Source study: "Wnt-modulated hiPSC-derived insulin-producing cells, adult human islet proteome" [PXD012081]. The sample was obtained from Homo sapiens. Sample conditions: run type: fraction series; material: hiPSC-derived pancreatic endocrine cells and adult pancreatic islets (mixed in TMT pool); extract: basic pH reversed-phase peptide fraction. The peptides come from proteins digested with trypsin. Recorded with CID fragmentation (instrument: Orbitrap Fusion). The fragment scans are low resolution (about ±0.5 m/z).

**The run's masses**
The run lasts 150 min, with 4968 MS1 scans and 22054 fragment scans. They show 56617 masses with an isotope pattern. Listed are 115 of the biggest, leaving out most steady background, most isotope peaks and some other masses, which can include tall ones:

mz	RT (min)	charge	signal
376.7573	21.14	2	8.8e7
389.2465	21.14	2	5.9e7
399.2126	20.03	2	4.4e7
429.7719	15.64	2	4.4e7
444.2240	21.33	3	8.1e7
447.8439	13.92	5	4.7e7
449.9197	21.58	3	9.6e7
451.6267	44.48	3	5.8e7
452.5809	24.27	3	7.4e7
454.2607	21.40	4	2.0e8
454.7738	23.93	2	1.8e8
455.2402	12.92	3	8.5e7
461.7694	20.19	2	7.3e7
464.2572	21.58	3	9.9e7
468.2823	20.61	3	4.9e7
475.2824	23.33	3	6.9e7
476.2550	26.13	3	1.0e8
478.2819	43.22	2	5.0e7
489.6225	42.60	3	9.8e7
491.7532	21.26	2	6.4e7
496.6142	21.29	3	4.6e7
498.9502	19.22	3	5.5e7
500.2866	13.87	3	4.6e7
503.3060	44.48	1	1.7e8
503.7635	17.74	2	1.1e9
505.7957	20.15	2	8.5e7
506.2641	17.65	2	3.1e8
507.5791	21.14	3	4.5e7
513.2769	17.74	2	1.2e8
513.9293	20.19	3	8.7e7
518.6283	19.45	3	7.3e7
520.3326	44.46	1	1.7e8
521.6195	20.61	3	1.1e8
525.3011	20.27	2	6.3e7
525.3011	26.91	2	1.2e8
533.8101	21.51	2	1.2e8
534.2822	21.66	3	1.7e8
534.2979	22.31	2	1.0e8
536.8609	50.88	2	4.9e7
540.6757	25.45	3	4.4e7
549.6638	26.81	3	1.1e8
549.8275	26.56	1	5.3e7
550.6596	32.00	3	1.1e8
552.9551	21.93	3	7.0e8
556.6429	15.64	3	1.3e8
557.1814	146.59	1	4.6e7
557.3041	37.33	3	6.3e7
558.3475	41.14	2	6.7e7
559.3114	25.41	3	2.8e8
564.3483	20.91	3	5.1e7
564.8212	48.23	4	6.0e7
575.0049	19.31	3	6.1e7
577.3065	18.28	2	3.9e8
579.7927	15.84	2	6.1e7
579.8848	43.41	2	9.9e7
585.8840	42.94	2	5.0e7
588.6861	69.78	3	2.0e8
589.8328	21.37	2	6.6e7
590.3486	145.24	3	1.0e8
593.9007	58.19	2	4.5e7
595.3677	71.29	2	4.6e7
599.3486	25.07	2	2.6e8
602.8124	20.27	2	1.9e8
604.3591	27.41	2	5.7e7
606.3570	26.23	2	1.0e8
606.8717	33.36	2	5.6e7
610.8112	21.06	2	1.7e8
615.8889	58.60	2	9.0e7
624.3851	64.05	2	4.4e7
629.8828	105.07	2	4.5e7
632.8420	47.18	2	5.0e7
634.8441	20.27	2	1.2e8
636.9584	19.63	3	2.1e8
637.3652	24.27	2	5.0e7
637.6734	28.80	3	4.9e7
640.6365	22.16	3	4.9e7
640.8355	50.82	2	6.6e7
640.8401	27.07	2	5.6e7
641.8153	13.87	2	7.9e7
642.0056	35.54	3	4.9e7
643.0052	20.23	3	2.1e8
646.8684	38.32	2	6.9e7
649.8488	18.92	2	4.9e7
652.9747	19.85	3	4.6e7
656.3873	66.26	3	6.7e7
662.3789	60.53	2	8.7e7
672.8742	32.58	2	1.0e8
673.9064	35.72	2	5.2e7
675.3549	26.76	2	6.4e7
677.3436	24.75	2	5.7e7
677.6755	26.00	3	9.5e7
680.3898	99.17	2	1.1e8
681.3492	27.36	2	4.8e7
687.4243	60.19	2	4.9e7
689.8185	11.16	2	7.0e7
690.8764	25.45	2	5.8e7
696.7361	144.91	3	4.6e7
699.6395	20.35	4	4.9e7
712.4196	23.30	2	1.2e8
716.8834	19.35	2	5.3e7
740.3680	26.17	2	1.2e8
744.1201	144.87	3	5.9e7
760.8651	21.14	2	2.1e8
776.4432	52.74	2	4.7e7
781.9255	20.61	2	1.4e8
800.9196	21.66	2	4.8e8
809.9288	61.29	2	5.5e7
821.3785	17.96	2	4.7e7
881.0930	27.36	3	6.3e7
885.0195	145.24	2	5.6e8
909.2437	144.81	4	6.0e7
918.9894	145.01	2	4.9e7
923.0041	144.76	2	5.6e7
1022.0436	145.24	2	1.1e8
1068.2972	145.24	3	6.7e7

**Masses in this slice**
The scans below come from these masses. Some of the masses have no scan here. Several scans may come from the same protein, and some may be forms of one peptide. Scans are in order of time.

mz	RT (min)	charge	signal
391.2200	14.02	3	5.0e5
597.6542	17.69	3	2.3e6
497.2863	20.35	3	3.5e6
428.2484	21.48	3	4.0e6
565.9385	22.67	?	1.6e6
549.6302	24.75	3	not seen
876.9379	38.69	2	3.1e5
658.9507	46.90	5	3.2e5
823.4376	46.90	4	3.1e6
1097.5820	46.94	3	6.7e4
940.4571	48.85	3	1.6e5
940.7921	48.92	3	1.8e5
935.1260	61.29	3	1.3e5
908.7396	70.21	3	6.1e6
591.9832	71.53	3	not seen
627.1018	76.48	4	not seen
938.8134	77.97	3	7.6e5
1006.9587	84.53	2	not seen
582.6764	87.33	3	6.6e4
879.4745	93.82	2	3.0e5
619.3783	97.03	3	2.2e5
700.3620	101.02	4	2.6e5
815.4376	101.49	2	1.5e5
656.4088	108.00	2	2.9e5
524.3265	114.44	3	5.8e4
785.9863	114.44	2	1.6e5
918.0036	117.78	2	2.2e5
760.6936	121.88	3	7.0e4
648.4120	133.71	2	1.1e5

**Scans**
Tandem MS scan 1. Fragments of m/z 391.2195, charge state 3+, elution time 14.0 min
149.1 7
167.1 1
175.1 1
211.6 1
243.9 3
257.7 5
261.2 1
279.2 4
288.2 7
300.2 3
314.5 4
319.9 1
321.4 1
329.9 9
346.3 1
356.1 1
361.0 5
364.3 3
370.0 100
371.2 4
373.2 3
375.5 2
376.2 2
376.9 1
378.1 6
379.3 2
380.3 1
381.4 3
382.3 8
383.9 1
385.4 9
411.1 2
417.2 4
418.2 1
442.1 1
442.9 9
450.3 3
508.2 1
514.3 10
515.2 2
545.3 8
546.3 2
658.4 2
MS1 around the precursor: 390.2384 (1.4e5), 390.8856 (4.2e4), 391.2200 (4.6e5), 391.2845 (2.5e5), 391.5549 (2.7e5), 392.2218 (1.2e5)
Sequences that fit:
  [+229.1629]-M[+15.9949]HLQEIR (prob. 95%)
Ion assignments: 288.2 -> y2+, 417.2 -> y3+, 545.3 -> y4+, 329.9 -> y5++, 514.3 -> b2+, 257.7 -> b2++, 442.9 -> b5++, 385.4 -> p-H2O+++, 418.2 -> y3+ isotope, 515.2 -> b2+ isotope, 546.3 -> y4+ isotope

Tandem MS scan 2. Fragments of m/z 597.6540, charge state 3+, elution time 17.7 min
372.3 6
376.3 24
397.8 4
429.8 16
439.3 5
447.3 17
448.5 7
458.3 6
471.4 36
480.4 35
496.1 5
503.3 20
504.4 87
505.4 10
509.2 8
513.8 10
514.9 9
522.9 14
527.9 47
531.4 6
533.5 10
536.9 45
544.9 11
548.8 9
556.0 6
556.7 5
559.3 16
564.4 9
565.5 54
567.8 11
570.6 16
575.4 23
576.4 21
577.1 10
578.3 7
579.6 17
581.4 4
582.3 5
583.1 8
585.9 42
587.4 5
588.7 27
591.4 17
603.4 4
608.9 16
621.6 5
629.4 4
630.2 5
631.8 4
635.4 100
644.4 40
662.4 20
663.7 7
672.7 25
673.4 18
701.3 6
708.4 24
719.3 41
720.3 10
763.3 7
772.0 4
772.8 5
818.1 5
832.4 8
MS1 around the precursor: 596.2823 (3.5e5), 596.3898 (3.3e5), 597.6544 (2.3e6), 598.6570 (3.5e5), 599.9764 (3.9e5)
Sequences that fit:
  [+229.1629]-AAHSM[+15.9949]DTLGSAGAK[+229.1629] (prob. 99%)
Ion assignments: 376.3 -> y1+, 447.3 -> y2+, 504.4 -> y3+, 575.4 -> y4+, 662.4 -> y5+, 719.3 -> y6+, 372.3 -> b2+, 509.2 -> b3+, 429.8 -> b6++, 480.4 -> b7++, 536.9 -> b8++, 565.5 -> b9++, 608.9 -> b10++, 644.4 -> b11++, 708.4 -> b13++, 471.4 -> b7-H2O++, 527.9 -> b8-H2O++, 635.4 -> b11-H2O++, 505.4 -> y3+ isotope, 720.3 -> y6+ isotope

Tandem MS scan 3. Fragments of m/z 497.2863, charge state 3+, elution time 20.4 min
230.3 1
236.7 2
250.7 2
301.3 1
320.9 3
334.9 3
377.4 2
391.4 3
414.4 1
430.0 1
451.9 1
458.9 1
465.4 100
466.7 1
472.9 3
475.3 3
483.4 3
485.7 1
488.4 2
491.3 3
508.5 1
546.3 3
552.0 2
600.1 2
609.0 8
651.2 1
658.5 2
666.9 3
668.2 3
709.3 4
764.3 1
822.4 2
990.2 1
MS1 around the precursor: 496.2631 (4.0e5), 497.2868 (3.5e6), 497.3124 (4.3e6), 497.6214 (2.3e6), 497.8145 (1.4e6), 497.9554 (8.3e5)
Sequences that fit:
  [+229.1629]-RNPALYASNVR (prob. 99%)
Ion assignments: 475.3 -> y4+, 546.3 -> y5+, 709.3 -> y6+, 822.4 -> y7+, 250.7 -> b2++, 334.9 -> b4++, 391.4 -> b5++, 472.9 -> b6++, 609.0 -> b9++, 658.5 -> b10++, 483.4 -> b2-NH3+, 491.3 -> p-H2O+++

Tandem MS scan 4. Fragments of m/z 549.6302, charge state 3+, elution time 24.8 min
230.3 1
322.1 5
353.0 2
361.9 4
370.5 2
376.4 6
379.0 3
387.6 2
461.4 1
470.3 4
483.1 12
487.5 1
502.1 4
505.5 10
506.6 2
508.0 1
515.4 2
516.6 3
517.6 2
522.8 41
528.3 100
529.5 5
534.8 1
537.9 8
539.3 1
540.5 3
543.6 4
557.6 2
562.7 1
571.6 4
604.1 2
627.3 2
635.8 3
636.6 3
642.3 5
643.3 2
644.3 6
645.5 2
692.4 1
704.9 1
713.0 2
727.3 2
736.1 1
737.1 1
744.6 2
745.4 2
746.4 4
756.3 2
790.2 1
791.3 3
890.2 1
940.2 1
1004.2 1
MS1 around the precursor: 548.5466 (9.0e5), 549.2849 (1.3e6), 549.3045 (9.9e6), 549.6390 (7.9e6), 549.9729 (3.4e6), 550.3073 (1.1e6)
Sequences that fit:
  [+229.1629]-ATLEM[+15.9949]VN[+0.9840]HEK[+229.1629] (prob. 75%)
  [+229.1629]-ATLEM[+15.9949]VNHEK[+229.1629] via the M+1 peak (prob. 10%)
Deamidation and a 13C precursor both add about 1 Da.
Ion assignments (first sequence): 505.5 -> y2+, 642.3 -> y3+, 502.1 -> y6++, 515.4 -> b3+, 644.3 -> b4+, 791.3 -> b5+, 506.6 -> y2+ isotope, 643.3 -> y3+ isotope, 645.5 -> b4+ isotope

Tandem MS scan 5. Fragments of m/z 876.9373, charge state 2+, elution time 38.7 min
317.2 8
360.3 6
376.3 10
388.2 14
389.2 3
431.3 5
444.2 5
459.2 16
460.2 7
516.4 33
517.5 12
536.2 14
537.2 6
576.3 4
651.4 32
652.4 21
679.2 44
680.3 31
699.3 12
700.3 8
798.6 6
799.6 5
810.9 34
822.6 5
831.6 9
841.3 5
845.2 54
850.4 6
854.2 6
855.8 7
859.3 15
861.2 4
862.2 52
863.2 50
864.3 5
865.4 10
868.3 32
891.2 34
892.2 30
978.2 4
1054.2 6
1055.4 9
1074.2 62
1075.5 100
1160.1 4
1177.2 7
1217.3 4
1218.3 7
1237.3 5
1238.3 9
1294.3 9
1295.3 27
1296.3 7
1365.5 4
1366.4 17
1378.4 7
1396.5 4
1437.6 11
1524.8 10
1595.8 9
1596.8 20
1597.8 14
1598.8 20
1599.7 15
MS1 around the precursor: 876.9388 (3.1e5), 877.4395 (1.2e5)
Sequences that fit:
  [+229.1629]-SAAGYPDYYC[+57.0215]K[+229.1629] (prob. 99%)
Ion assignments: 376.3 -> y1+, 536.2 -> y2+, 699.3 -> y3+, 862.2 -> y4+, 1074.2 -> y6+, 1237.3 -> y7+, 1294.3 -> y8+, 1365.5 -> y9+, 317.2 -> b1+, 388.2 -> b2+, 459.2 -> b3+, 516.4 -> b4+, 679.2 -> b5+, 891.2 -> b7+, 1217.3 -> b9+, 360.3 -> a2+, 431.3 -> a3+, 868.3 -> p-H2O++, 389.2 -> b2+ isotope, 517.5 -> b4+ isotope, 537.2 -> y2+ isotope

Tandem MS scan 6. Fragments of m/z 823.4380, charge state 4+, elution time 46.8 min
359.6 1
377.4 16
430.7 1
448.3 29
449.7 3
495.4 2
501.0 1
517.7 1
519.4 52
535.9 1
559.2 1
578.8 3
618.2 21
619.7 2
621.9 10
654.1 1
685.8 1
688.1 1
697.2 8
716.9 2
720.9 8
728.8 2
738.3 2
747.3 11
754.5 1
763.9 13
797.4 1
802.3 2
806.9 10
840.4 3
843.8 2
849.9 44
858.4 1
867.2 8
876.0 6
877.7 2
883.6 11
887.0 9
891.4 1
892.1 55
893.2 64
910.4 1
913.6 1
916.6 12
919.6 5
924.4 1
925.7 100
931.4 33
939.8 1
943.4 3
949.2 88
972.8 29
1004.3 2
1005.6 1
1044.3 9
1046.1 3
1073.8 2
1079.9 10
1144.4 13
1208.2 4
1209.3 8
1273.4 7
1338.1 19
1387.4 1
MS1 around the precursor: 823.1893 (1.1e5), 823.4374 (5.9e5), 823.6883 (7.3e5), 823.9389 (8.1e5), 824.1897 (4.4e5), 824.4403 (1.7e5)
Sequences that fit:
  [+229.1629]-K[+229.1629]EAAEEK[+229.1629]EEEPEAEEEEVAAK[+229.1629] (prob. 98%)
Ion assignments: 931.4 -> b10++, 1044.3 -> b12++, 1079.9 -> b13++, 1144.4 -> b14++, 1273.4 -> b16++, 1338.1 -> b17++, 892.1 -> b17+++, 949.2 -> b19+++, 972.8 -> b20+++, 1208.2 -> y17-H2O++, 840.4 -> b4-H2O+

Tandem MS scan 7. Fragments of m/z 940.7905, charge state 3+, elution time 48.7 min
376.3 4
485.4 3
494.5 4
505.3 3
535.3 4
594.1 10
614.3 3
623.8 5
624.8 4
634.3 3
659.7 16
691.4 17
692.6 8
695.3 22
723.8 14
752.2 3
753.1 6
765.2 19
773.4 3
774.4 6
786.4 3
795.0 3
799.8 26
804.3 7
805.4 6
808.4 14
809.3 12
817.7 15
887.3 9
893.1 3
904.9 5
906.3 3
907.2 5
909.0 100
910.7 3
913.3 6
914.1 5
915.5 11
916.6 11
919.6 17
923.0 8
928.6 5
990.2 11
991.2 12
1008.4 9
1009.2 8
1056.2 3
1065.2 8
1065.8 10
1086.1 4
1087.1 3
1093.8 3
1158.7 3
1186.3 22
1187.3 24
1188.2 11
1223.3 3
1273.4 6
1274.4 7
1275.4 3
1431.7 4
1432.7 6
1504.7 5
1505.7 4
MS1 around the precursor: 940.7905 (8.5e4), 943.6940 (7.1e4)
Sequences that fit:
  [+229.1629]-EM[+15.9949]EHN[+0.9840]TVC[+57.0215]AAGTSPVGEIGEEK[+229.1629] (prob. 75%)
Ion assignments: 376.3 -> y1+, 505.3 -> y2+, 634.3 -> y3+, 691.4 -> y4+, 804.3 -> y5+, 990.2 -> y7+, 1186.3 -> y9+, 1273.4 -> y10+, 1431.7 -> y12+, 887.3 -> b5+, 494.5 -> b6++, 659.7 -> b9++, 695.3 -> b10++, 723.8 -> b11++, 774.4 -> b12++, 817.7 -> b13++, 1065.8 -> b18++, 786.4 -> y5-H2O+, 765.2 -> b12-H2O++, 915.5 -> y6-H2O+ or b15++, 916.6 -> y16++ or y6-NH3+

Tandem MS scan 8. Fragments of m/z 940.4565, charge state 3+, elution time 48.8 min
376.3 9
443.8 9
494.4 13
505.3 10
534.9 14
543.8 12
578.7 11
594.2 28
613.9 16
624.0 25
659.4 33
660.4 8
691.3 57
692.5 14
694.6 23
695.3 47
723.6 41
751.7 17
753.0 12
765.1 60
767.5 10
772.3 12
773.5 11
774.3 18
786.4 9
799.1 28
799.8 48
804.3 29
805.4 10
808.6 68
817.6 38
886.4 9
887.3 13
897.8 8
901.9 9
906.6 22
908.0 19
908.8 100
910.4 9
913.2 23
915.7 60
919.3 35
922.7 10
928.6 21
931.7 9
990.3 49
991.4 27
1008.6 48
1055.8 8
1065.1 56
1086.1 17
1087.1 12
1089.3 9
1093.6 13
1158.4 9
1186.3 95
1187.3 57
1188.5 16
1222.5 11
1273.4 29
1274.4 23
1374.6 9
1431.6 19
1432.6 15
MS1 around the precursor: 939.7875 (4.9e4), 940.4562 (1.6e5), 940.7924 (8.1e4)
Sequences that fit:
  [+229.1629]-EM[+15.9949]EHNTVC[+57.0215]AAGTSPVGEIGEEK[+229.1629] (prob. 99%)
Ion assignments: 376.3 -> y1+, 505.3 -> y2+, 691.3 -> y4+, 804.3 -> y5+, 990.3 -> y7+, 1089.3 -> y8+, 1186.3 -> y9+, 1273.4 -> y10+, 1374.6 -> y11+, 1431.6 -> y12+, 751.7 -> y13++, 443.8 -> b5++, 1086.1 -> b7+, 543.8 -> b7++, 659.4 -> b9++, 694.6 -> b10++, 723.6 -> b11++, 817.6 -> b13++, 915.7 -> b15++, 1008.6 -> b17++, 1065.1 -> b18++, 1093.6 -> b19++, 1158.4 -> b20++, 1222.5 -> b21++, 1055.8 -> b18-H2O++, 772.3 -> b4+ or y20+++, 692.5 -> y4+ isotope, 805.4 -> y5+ isotope, 991.4 -> y7+ isotope, 1087.1 -> b7+ isotope, 1187.3 -> y9+ isotope, 1274.4 -> y10+ isotope, 1432.6 -> y12+ isotope

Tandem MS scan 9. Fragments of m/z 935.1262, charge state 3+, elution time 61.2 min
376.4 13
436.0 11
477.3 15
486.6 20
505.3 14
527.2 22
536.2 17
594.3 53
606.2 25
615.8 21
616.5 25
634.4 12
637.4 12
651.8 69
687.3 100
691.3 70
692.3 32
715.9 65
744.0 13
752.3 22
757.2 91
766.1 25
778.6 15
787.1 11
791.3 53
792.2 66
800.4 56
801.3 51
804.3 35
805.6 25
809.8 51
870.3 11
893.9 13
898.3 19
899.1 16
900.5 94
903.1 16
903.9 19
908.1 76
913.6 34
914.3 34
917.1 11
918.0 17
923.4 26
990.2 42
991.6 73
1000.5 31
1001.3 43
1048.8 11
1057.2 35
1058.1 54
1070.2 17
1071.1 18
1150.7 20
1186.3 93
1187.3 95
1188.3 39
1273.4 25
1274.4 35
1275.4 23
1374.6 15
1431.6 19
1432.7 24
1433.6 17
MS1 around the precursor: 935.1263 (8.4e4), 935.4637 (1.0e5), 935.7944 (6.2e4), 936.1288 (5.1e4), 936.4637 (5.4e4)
Against scan 8, the neutral mass is about 15.99 Da lighter. Recurring here: scan 8's y2+, y4+, y5+, y7+, y9+, y10+, y11+ and y12+. Shifted by that mass, divided by the ion's charge: scan 8's b7+ to 1070.2, b17++ to 1000.5, b18++ to 1057.2.
Sequences that fit:
  [+229.1629]-EMEHNTVC[+57.0215]AAGTSPVGEIGEEK[+229.1629] (prob. 99%)
Ion assignments: 505.3 -> y2+, 634.4 -> y3+, 691.3 -> y4+, 804.3 -> y5+, 990.2 -> y7+, 1186.3 -> y9+, 1273.4 -> y10+, 637.4 -> y10++, 1374.6 -> y11+, 1431.6 -> y12+, 752.3 -> y13++, 917.1 -> y16++, 870.3 -> b5+, 1070.2 -> b7+, 615.8 -> b8++, 1000.5 -> b17++, 1057.2 -> b18++, 898.3 -> b15-H2O++, 766.1 -> b12++ or y20-H2O+++, 787.1 -> y14++ or y5-NH3+, 692.3 -> y4+ isotope

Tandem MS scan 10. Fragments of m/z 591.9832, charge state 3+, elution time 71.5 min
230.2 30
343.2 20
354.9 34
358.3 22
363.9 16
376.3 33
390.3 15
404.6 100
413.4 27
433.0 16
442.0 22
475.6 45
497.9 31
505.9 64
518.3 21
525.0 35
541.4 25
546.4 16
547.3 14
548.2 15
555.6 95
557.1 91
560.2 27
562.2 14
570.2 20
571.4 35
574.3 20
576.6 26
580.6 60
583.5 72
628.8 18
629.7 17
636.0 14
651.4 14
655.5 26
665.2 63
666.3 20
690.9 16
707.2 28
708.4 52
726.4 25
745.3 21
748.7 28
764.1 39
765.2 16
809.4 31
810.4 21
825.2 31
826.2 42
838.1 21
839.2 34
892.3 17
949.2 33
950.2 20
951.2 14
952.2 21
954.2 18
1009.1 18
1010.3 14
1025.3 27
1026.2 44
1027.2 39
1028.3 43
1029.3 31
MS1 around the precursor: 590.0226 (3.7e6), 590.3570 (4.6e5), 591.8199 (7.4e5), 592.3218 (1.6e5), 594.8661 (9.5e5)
Sequences that fit:
  [+229.1629]-IPQGTVGQVM[+15.9949]LDDR (prob. 99%)
Ion assignments: 518.3 -> y4+, 665.2 -> y5+, 764.1 -> y6+, 892.3 -> y7+, 949.2 -> y8+, 475.6 -> y8++, 525.0 -> y9++, 343.2 -> b1+, 726.4 -> b5+, 825.2 -> b6+, 442.0 -> b7++, 505.9 -> b8++, 555.6 -> b9++, 628.8 -> b10++, 666.3 -> y5+ isotope, 765.2 -> y6+ isotope, 950.2 -> y8+ isotope

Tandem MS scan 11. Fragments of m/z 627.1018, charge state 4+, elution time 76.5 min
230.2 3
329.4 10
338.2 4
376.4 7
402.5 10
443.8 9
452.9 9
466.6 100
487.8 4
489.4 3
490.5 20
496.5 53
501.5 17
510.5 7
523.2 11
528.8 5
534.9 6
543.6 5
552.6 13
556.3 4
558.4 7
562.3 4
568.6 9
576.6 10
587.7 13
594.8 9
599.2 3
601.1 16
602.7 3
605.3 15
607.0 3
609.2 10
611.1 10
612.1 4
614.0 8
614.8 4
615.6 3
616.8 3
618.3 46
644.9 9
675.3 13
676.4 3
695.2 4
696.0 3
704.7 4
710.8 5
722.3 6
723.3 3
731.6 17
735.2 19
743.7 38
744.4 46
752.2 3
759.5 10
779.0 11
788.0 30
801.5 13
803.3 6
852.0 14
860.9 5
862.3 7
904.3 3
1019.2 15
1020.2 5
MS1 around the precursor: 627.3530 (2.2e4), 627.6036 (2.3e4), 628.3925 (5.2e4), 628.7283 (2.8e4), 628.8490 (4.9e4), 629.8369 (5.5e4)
Sequences that fit:
  [+229.1629]-C[+57.0215]VSVQTDPTDEIPTK[+229.1629]K[+229.1629] (prob. 99%)
Ion assignments: 376.4 -> y1+, 466.6 -> y4++, 644.9 -> y7++, 744.4 -> y9++, 496.5 -> y9+++, 801.5 -> y10++, 852.0 -> y11++, 568.6 -> y11+++, 611.1 -> y12+++, 489.4 -> b2+, 675.3 -> b4+, 803.3 -> b5+, 904.3 -> b6+, 609.2 -> b9++, 731.6 -> b11++, 788.0 -> b12++, 779.0 -> b12-H2O++, 676.4 -> b4+ isotope

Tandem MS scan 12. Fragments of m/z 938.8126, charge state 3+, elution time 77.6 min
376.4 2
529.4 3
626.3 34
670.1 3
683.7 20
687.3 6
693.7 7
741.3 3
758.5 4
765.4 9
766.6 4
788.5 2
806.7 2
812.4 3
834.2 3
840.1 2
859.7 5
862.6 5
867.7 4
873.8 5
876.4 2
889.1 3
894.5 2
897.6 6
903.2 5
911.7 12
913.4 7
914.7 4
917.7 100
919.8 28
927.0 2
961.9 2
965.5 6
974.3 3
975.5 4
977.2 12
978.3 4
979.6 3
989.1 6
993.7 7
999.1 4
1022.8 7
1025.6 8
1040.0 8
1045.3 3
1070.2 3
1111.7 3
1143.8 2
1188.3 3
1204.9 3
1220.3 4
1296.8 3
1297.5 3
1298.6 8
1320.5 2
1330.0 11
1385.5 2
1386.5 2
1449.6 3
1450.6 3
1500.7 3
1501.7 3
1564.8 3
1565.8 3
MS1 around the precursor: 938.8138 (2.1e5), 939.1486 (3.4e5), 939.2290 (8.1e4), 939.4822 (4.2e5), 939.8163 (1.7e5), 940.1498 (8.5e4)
Sequences that fit:
  [+229.1629]-LGEM[+15.9949]WNNTAADDK[+229.1629]Q[+0.9840]PYEK[+229.1629] (prob. 65%)
  [+229.1629]-LGEM[+15.9949]WN[+0.9840]NTAADDK[+229.1629]QPYEK[+229.1629] (prob. 20%)
  [+229.1629]-LGEM[+15.9949]WNN[+0.9840]TAADDK[+229.1629]QPYEK[+229.1629] (prob. 5%)
Positional isomers that this scan does not fully resolve.
Ion assignments (first sequence): 376.4 -> y1+, 765.4 -> y4+, 894.5 -> y5+, 626.3 -> y6++, 683.7 -> y7++, 812.4 -> y10++, 919.8 -> y12++, 977.2 -> y13++, 1070.2 -> y14++, 529.4 -> b3+, 862.6 -> b5+, 1025.6 -> b14++, 1220.3 -> b17++

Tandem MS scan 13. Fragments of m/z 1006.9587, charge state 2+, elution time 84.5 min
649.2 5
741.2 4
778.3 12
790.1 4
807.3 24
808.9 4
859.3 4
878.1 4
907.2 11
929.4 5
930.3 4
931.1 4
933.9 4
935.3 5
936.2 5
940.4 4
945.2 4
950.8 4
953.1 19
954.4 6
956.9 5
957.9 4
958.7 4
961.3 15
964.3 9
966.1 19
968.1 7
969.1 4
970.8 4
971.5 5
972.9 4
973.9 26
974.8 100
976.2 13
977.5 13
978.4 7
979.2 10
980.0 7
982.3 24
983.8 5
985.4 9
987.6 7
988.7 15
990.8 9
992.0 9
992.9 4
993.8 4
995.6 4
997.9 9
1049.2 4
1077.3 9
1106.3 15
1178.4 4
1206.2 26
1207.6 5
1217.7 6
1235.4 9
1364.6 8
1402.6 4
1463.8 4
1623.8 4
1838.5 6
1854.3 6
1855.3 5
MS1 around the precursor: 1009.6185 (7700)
Sequences that fit:
  [+229.1629]-C[+57.0215]C[+57.0215]VEEGLEPVC[+57.0215]FER (prob. 99%)
Ion assignments: 807.3 -> y6+, 1106.3 -> y9+, 1235.4 -> y10+, 1364.6 -> y11+, 1623.8 -> y13+, 649.2 -> b3+, 778.3 -> b4+, 907.2 -> b5+, 964.3 -> b6+, 1077.3 -> b7+, 1206.2 -> b8+, 1402.6 -> b10+, 1838.5 -> b13+, 1178.4 -> a8+, 997.9 -> p-H2O++

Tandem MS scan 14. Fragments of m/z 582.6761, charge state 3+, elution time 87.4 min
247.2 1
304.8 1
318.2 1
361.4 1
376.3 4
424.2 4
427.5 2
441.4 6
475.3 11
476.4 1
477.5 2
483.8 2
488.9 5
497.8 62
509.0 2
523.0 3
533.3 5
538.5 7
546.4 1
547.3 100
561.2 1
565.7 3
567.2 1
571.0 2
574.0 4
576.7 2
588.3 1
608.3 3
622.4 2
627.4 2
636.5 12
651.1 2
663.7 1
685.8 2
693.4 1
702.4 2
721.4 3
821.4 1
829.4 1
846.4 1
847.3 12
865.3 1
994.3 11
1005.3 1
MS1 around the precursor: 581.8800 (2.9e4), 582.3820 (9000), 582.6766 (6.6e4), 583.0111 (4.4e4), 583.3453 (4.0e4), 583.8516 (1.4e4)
Sequences that fit:
  [+229.1629]-QLHLC[+57.0215]YNIVK[+229.1629] (prob. 90%)
Ion assignments: 376.3 -> y1+, 475.3 -> y2+, 702.4 -> y4+, 608.3 -> b3+, 721.4 -> b4+, 441.4 -> b5++, 523.0 -> b6++, 636.5 -> b8++, 424.2 -> y5-H2O++, 571.0 -> b7-H2O++, 476.4 -> y2+ isotope

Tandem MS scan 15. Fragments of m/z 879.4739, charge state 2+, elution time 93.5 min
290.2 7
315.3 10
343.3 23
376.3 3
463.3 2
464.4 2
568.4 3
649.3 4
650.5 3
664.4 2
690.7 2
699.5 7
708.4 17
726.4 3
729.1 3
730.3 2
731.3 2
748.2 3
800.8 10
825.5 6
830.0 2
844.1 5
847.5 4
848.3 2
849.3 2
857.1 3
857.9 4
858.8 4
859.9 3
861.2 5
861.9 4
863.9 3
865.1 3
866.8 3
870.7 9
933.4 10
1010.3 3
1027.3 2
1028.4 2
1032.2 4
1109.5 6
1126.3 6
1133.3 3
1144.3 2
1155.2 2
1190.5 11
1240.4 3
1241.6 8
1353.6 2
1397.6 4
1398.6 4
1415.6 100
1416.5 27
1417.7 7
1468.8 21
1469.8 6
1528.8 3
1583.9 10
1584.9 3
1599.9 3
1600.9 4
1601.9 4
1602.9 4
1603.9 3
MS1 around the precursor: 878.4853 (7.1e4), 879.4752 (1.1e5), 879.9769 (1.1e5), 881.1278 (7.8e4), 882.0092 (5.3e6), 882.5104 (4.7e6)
Against scan 10, the neutral mass is about 15.99 Da lighter. The peaks in common include scan 10's b1+, b5+ and b6+. Shifted by that mass: scan 10's y5+ to 649.3, y6+ to 748.2, y8+ to 933.4.
Sequences that fit:
  [+229.1629]-IPQGTVGQVMLDDR (prob. 99%)
Ion assignments: 290.2 -> y2+, 649.3 -> y5+, 748.2 -> y6+, 933.4 -> y8+, 1190.5 -> y11+, 1415.6 -> y13+, 343.3 -> b1+, 568.4 -> b3+, 726.4 -> b5+, 825.5 -> b6+, 1109.5 -> b9+, 1353.6 -> b11+, 1468.8 -> b12+, 1583.9 -> b13+, 1397.6 -> y13-H2O+, 315.3 -> a1+, 708.4 -> b5-H2O+ or y13++, 870.7 -> p-H2O++, 1416.5 -> y13+ isotope, 1469.8 -> b12+ isotope, 1584.9 -> b13+ isotope

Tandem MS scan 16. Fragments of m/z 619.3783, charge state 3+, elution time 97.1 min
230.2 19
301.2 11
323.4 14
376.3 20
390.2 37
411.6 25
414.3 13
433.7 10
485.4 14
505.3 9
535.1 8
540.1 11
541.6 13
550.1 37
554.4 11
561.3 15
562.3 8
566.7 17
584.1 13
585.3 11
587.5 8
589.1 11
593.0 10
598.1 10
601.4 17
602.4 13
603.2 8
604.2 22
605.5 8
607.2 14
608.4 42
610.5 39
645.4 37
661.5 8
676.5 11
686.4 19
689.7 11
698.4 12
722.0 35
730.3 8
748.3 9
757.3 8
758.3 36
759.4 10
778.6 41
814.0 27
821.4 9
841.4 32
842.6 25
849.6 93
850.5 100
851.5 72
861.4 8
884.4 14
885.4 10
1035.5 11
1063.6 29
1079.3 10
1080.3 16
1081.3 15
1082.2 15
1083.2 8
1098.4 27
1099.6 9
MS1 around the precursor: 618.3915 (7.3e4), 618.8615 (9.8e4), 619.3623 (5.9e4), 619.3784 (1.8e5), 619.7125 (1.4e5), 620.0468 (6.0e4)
Sequences that fit:
  [+229.1629]-ALAC[+57.0215]IPVQELK[+229.1629]R (prob. 99%)
Ion assignments: 1098.4 -> y7+, 550.1 -> y7++, 686.4 -> y9++, 722.0 -> y10++, 778.6 -> y11++, 301.2 -> b1+, 414.3 -> b2+, 758.3 -> b5+, 841.4 -> b11++, 757.3 -> y4-NH3+, 884.4 -> y5-H2O+, 645.4 -> y3+ or b4+, 759.4 -> b5+ isotope, 1099.6 -> y7+ isotope

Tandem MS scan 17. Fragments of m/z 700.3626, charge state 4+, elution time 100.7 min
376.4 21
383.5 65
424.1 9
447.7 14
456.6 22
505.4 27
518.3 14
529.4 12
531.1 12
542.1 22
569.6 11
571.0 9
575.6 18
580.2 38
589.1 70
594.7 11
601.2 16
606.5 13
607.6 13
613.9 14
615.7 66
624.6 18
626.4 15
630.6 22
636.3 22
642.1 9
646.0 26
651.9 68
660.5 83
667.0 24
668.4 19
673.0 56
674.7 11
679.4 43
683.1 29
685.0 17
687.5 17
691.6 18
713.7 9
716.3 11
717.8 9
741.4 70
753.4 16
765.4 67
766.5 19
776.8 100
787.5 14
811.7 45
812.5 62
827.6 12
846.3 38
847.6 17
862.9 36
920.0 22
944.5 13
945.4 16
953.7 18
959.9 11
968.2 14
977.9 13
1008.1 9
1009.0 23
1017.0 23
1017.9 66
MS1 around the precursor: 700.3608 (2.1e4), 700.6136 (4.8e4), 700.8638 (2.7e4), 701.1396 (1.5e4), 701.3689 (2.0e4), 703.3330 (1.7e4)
Sequences that fit:
  [+229.1629]-LGEMWNNTAADDK[+229.1629]Q[+0.9840]PYEK[+229.1629] (prob. 70%)
  [+229.1629]-LGEMWNN[+0.9840]TAADDK[+229.1629]QPYEK[+229.1629] (prob. 10%)
Positional isomers that this scan does not fully resolve.
Ion assignments (first sequence): 376.4 -> y1+, 505.4 -> y2+, 668.4 -> y3+, 765.4 -> y4+, 741.4 -> y8++, 776.8 -> y9++, 812.5 -> y10++, 862.9 -> y11++, 920.0 -> y12++, 651.9 -> y13+++, 529.4 -> b3+, 660.5 -> b4+, 846.3 -> b5+, 1017.9 -> b14++, 766.5 -> y4+ isotope

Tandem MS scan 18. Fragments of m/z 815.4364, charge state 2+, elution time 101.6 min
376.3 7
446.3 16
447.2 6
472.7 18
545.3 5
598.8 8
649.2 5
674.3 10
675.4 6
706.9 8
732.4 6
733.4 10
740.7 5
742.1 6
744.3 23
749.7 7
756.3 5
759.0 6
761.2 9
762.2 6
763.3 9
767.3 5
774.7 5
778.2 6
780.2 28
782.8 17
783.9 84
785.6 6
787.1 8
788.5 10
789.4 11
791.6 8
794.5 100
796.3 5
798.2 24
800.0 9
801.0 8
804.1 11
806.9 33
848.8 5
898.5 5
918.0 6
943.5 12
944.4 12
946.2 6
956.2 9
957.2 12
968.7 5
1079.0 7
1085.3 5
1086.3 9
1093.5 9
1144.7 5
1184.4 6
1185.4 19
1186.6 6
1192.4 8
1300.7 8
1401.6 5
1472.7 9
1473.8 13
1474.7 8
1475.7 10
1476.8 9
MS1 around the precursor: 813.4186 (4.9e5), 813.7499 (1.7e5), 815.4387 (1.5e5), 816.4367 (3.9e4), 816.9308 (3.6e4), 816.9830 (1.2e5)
Sequences that fit:
  [+229.1629]-TDVEGTLFVYTR (prob. 90%)
Ion assignments: 798.2 -> y6+, 956.2 -> y8+, 446.3 -> b2+, 545.3 -> b3+, 674.3 -> b4+, 806.9 -> p-H2O++, 447.2 -> b2+ isotope, 675.4 -> b4+ isotope

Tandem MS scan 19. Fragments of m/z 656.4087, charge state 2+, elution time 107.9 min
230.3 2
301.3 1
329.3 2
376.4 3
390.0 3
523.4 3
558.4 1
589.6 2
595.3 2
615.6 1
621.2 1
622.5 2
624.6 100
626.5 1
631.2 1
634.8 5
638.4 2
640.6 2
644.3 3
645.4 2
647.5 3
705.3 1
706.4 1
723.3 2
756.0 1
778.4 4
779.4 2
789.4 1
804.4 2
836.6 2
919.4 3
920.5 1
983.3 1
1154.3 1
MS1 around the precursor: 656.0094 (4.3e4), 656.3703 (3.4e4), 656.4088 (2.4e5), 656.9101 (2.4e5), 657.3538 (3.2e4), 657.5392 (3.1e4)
Sequences that fit:
  [+229.1629]-VFLAEFK[+229.1629] (prob. 65%)
  [+229.1629]-VM[+15.9949]LTVFK[+229.1629] (prob. 15%)
Different peptides fit this precursor.
Ion assignments (first sequence): 376.4 -> y1+, 523.4 -> y2+, 647.5 -> p-H2O++

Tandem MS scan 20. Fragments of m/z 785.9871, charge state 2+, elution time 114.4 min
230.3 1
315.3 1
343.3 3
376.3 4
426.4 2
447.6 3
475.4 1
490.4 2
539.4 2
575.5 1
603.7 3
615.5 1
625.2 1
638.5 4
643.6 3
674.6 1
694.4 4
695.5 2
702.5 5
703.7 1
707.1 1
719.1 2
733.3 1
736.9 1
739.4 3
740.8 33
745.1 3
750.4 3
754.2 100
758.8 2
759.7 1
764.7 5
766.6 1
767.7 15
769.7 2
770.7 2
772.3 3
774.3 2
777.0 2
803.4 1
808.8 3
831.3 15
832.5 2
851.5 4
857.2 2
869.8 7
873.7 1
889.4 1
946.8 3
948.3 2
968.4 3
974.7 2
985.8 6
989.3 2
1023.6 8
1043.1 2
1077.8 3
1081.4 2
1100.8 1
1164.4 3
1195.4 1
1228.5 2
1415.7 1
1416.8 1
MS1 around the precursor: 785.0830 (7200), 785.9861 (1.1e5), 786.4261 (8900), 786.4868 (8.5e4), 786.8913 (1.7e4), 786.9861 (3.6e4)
Sequences that fit:
  [+229.1629]-IM[+15.9949]LVEPPVAK[+229.1629] (prob. 99%)
Ion assignments: 376.3 -> y1+, 447.6 -> y2+, 643.6 -> y4+, 740.8 -> y5+, 869.8 -> y6+, 343.3 -> b1+, 490.4 -> b2+, 603.7 -> b3+, 702.5 -> b4+, 831.3 -> b5+, 851.5 -> y6-H2O+

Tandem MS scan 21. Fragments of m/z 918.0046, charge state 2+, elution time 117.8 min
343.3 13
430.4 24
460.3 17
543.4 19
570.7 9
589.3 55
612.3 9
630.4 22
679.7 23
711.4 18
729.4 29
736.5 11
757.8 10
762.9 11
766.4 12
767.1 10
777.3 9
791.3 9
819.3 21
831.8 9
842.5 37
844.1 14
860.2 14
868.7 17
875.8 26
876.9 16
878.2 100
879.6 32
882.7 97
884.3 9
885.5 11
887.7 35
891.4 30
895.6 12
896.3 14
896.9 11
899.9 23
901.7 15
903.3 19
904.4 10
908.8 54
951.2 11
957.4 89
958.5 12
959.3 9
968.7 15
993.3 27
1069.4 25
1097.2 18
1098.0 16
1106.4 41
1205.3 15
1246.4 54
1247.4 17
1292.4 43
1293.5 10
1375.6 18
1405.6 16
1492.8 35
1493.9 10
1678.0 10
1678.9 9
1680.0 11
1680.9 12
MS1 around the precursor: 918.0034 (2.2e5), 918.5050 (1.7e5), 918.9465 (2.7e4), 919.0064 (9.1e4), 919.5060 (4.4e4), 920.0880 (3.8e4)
Sequences that fit:
  [+229.1629]-LSISVIDSSDEATIR (prob. 99%)
Ion assignments: 460.3 -> y4+, 589.3 -> y5+, 791.3 -> y7+, 878.2 -> y8+, 993.3 -> y9+, 1106.4 -> y10+, 1205.3 -> y11+, 1292.4 -> y12+, 1405.6 -> y13+, 1492.8 -> y14+, 343.3 -> b1+, 430.4 -> b2+, 543.4 -> b3+, 630.4 -> b4+, 729.4 -> b5+, 842.5 -> b6+, 957.4 -> b7+, 1246.4 -> b10+, 1375.6 -> b11+, 860.2 -> y8-H2O+, 612.3 -> b4-H2O+, 711.4 -> b5-H2O+, 908.8 -> p-H2O++, 958.5 -> b7+ isotope, 1247.4 -> b10+ isotope, 1293.5 -> y12+ isotope, 1493.9 -> y14+ isotope

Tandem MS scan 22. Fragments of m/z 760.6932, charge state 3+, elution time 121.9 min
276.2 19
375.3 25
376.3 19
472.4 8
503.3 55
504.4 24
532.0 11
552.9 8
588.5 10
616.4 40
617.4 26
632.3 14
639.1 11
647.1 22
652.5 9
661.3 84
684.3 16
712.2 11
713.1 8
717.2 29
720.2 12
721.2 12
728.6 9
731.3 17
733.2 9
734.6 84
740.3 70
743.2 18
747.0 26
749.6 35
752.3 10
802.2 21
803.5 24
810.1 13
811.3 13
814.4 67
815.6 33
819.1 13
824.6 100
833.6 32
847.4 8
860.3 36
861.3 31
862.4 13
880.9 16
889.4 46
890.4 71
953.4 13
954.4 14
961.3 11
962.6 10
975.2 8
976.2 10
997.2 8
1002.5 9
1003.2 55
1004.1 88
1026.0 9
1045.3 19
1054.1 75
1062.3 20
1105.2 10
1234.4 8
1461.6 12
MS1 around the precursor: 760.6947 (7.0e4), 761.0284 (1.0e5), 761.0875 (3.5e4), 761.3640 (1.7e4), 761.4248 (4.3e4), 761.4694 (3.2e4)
Sequences that fit:
  [+229.1629]-ELC[+57.0215]EVDEDGDSWLQVTR (prob. 99%)
Ion assignments: 276.2 -> y2+, 375.3 -> y3+, 503.3 -> y4+, 616.4 -> y5+, 802.2 -> y6+, 889.4 -> y7+, 588.5 -> y10++, 824.6 -> y14++, 961.3 -> y16++, 632.3 -> b3+, 860.3 -> b5+, 975.2 -> b6+, 552.9 -> b7++, 639.1 -> b9++, 740.3 -> b11++, 953.4 -> b14++, 1003.2 -> b15++, 743.2 -> b4-H2O+, 504.4 -> y4+ isotope

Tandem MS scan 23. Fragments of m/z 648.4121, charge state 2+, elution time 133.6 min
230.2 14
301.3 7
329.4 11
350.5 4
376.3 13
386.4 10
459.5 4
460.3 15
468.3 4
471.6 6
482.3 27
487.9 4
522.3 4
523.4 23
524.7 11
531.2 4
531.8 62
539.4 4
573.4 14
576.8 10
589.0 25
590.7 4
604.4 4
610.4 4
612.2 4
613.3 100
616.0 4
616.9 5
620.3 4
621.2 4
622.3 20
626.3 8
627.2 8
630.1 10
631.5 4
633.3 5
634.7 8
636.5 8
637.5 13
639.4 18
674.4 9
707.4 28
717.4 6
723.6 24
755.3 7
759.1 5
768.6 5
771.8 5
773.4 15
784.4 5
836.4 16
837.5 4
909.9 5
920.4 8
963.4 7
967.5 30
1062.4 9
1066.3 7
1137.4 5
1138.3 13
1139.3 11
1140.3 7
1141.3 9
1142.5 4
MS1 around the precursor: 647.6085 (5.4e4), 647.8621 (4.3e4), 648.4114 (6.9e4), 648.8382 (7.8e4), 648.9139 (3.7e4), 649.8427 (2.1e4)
Sequences that fit:
  [+229.1629]-VMLTVFK[+229.1629] (prob. 99%)
Ion assignments: 376.3 -> y1+, 523.4 -> y2+, 622.3 -> y3+, 723.6 -> y4+, 836.4 -> y5+, 967.5 -> y6+, 329.4 -> b1+, 460.3 -> b2+, 573.4 -> b3+, 674.4 -> b4+, 773.4 -> b5+, 604.4 -> y3-H2O+, 301.3 -> a1+, 639.4 -> p-H2O++, 837.5 -> y5+ isotope

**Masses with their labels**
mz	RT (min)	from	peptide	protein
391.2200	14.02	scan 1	[+229.1629]-M[+15.9949]HLQEIR	MSH3
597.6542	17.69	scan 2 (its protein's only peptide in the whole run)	[+229.1629]-AAHSM[+15.9949]DTLGSAGAK[+229.1629]	ACAD11 (rests on one peptide)
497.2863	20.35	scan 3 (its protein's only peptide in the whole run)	[+229.1629]-RNPALYASNVR	LPCAT1 (rests on one peptide)
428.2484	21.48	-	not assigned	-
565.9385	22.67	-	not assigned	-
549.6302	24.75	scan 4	[+229.1629]-ATLEM[+15.9949]VN[+0.9840]HEK[+229.1629] (uncertain)	NEFM
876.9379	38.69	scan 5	[+229.1629]-SAAGYPDYYC[+57.0215]K[+229.1629]	CHD1
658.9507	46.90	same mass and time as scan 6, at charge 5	[+229.1629]-K[+229.1629]EAAEEK[+229.1629]EEEPEAEEEEVAAK[+229.1629]	NEFM
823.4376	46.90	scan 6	[+229.1629]-K[+229.1629]EAAEEK[+229.1629]EEEPEAEEEEVAAK[+229.1629]	NEFM
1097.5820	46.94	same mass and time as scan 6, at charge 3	[+229.1629]-K[+229.1629]EAAEEK[+229.1629]EEEPEAEEEEVAAK[+229.1629]	NEFM
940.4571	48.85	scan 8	[+229.1629]-EM[+15.9949]EHNTVC[+57.0215]AAGTSPVGEIGEEK[+229.1629]	SON
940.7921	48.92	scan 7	[+229.1629]-EM[+15.9949]EHN[+0.9840]TVC[+57.0215]AAGTSPVGEIGEEK[+229.1629] (uncertain)	SON, if the peptide is right
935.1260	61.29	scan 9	[+229.1629]-EMEHNTVC[+57.0215]AAGTSPVGEIGEEK[+229.1629]	SON
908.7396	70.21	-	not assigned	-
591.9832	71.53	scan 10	[+229.1629]-IPQGTVGQVM[+15.9949]LDDR	NUP188
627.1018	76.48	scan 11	[+229.1629]-C[+57.0215]VSVQTDPTDEIPTK[+229.1629]K[+229.1629]	SON
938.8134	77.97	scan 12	[+229.1629]-LGEM[+15.9949]WNNTAADDK[+229.1629]Q[+0.9840]PYEK[+229.1629] (site uncertain)	HMGB1
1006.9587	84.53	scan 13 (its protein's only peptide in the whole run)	[+229.1629]-C[+57.0215]C[+57.0215]VEEGLEPVC[+57.0215]FER	FMO5 (rests on one peptide)
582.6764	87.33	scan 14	[+229.1629]-QLHLC[+57.0215]YNIVK[+229.1629]	NGLY1
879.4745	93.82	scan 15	[+229.1629]-IPQGTVGQVMLDDR	NUP188
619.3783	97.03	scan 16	[+229.1629]-ALAC[+57.0215]IPVQELK[+229.1629]R	NGLY1
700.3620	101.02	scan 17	[+229.1629]-LGEMWNNTAADDK[+229.1629]Q[+0.9840]PYEK[+229.1629] (uncertain)	HMGB1, if the peptide is right
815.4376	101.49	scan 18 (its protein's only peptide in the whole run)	[+229.1629]-TDVEGTLFVYTR	DCP1B (rests on one peptide)
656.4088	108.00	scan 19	[+229.1629]-VFLAEFK[+229.1629] (uncertain)	-
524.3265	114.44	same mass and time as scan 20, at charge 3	[+229.1629]-IM[+15.9949]LVEPPVAK[+229.1629]	SON
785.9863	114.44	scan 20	[+229.1629]-IM[+15.9949]LVEPPVAK[+229.1629]	SON
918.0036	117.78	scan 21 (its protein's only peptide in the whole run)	[+229.1629]-LSISVIDSSDEATIR	SACS (rests on one peptide)
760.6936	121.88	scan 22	[+229.1629]-ELC[+57.0215]EVDEDGDSWLQVTR	NUP188
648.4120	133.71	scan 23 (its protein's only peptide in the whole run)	[+229.1629]-VMLTVFK[+229.1629]	NAA40 (rests on one peptide)

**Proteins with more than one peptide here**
- Scans 4 and 6: 2 peptides of Neurofilament medium polypeptide (NEFM, P07197). These scans cover residues 159-168 and 489-509 of its 916 residues.
- Scans 8, 9, 11 and 20: 3 peptides of Protein SON (SON, P18583). These scans cover residues 92-107, 289-298 and 1544-1565 of its 2426 residues. Scan 7 may belong here too.
- Scans 10, 15 and 22: 2 peptides of Nucleoporin NUP188 (NUP188, Q5SRE5). These scans cover residues 513-526 and 1292-1308 of its 1749 residues.
- Scans 14 and 16: 2 peptides of Peptide-N(4)-(N-acetyl-beta-glucosaminyl)asparagine amidase (NGLY1, Q96IV0). These scans cover residues 194-205 and 492-501 of its 654 residues.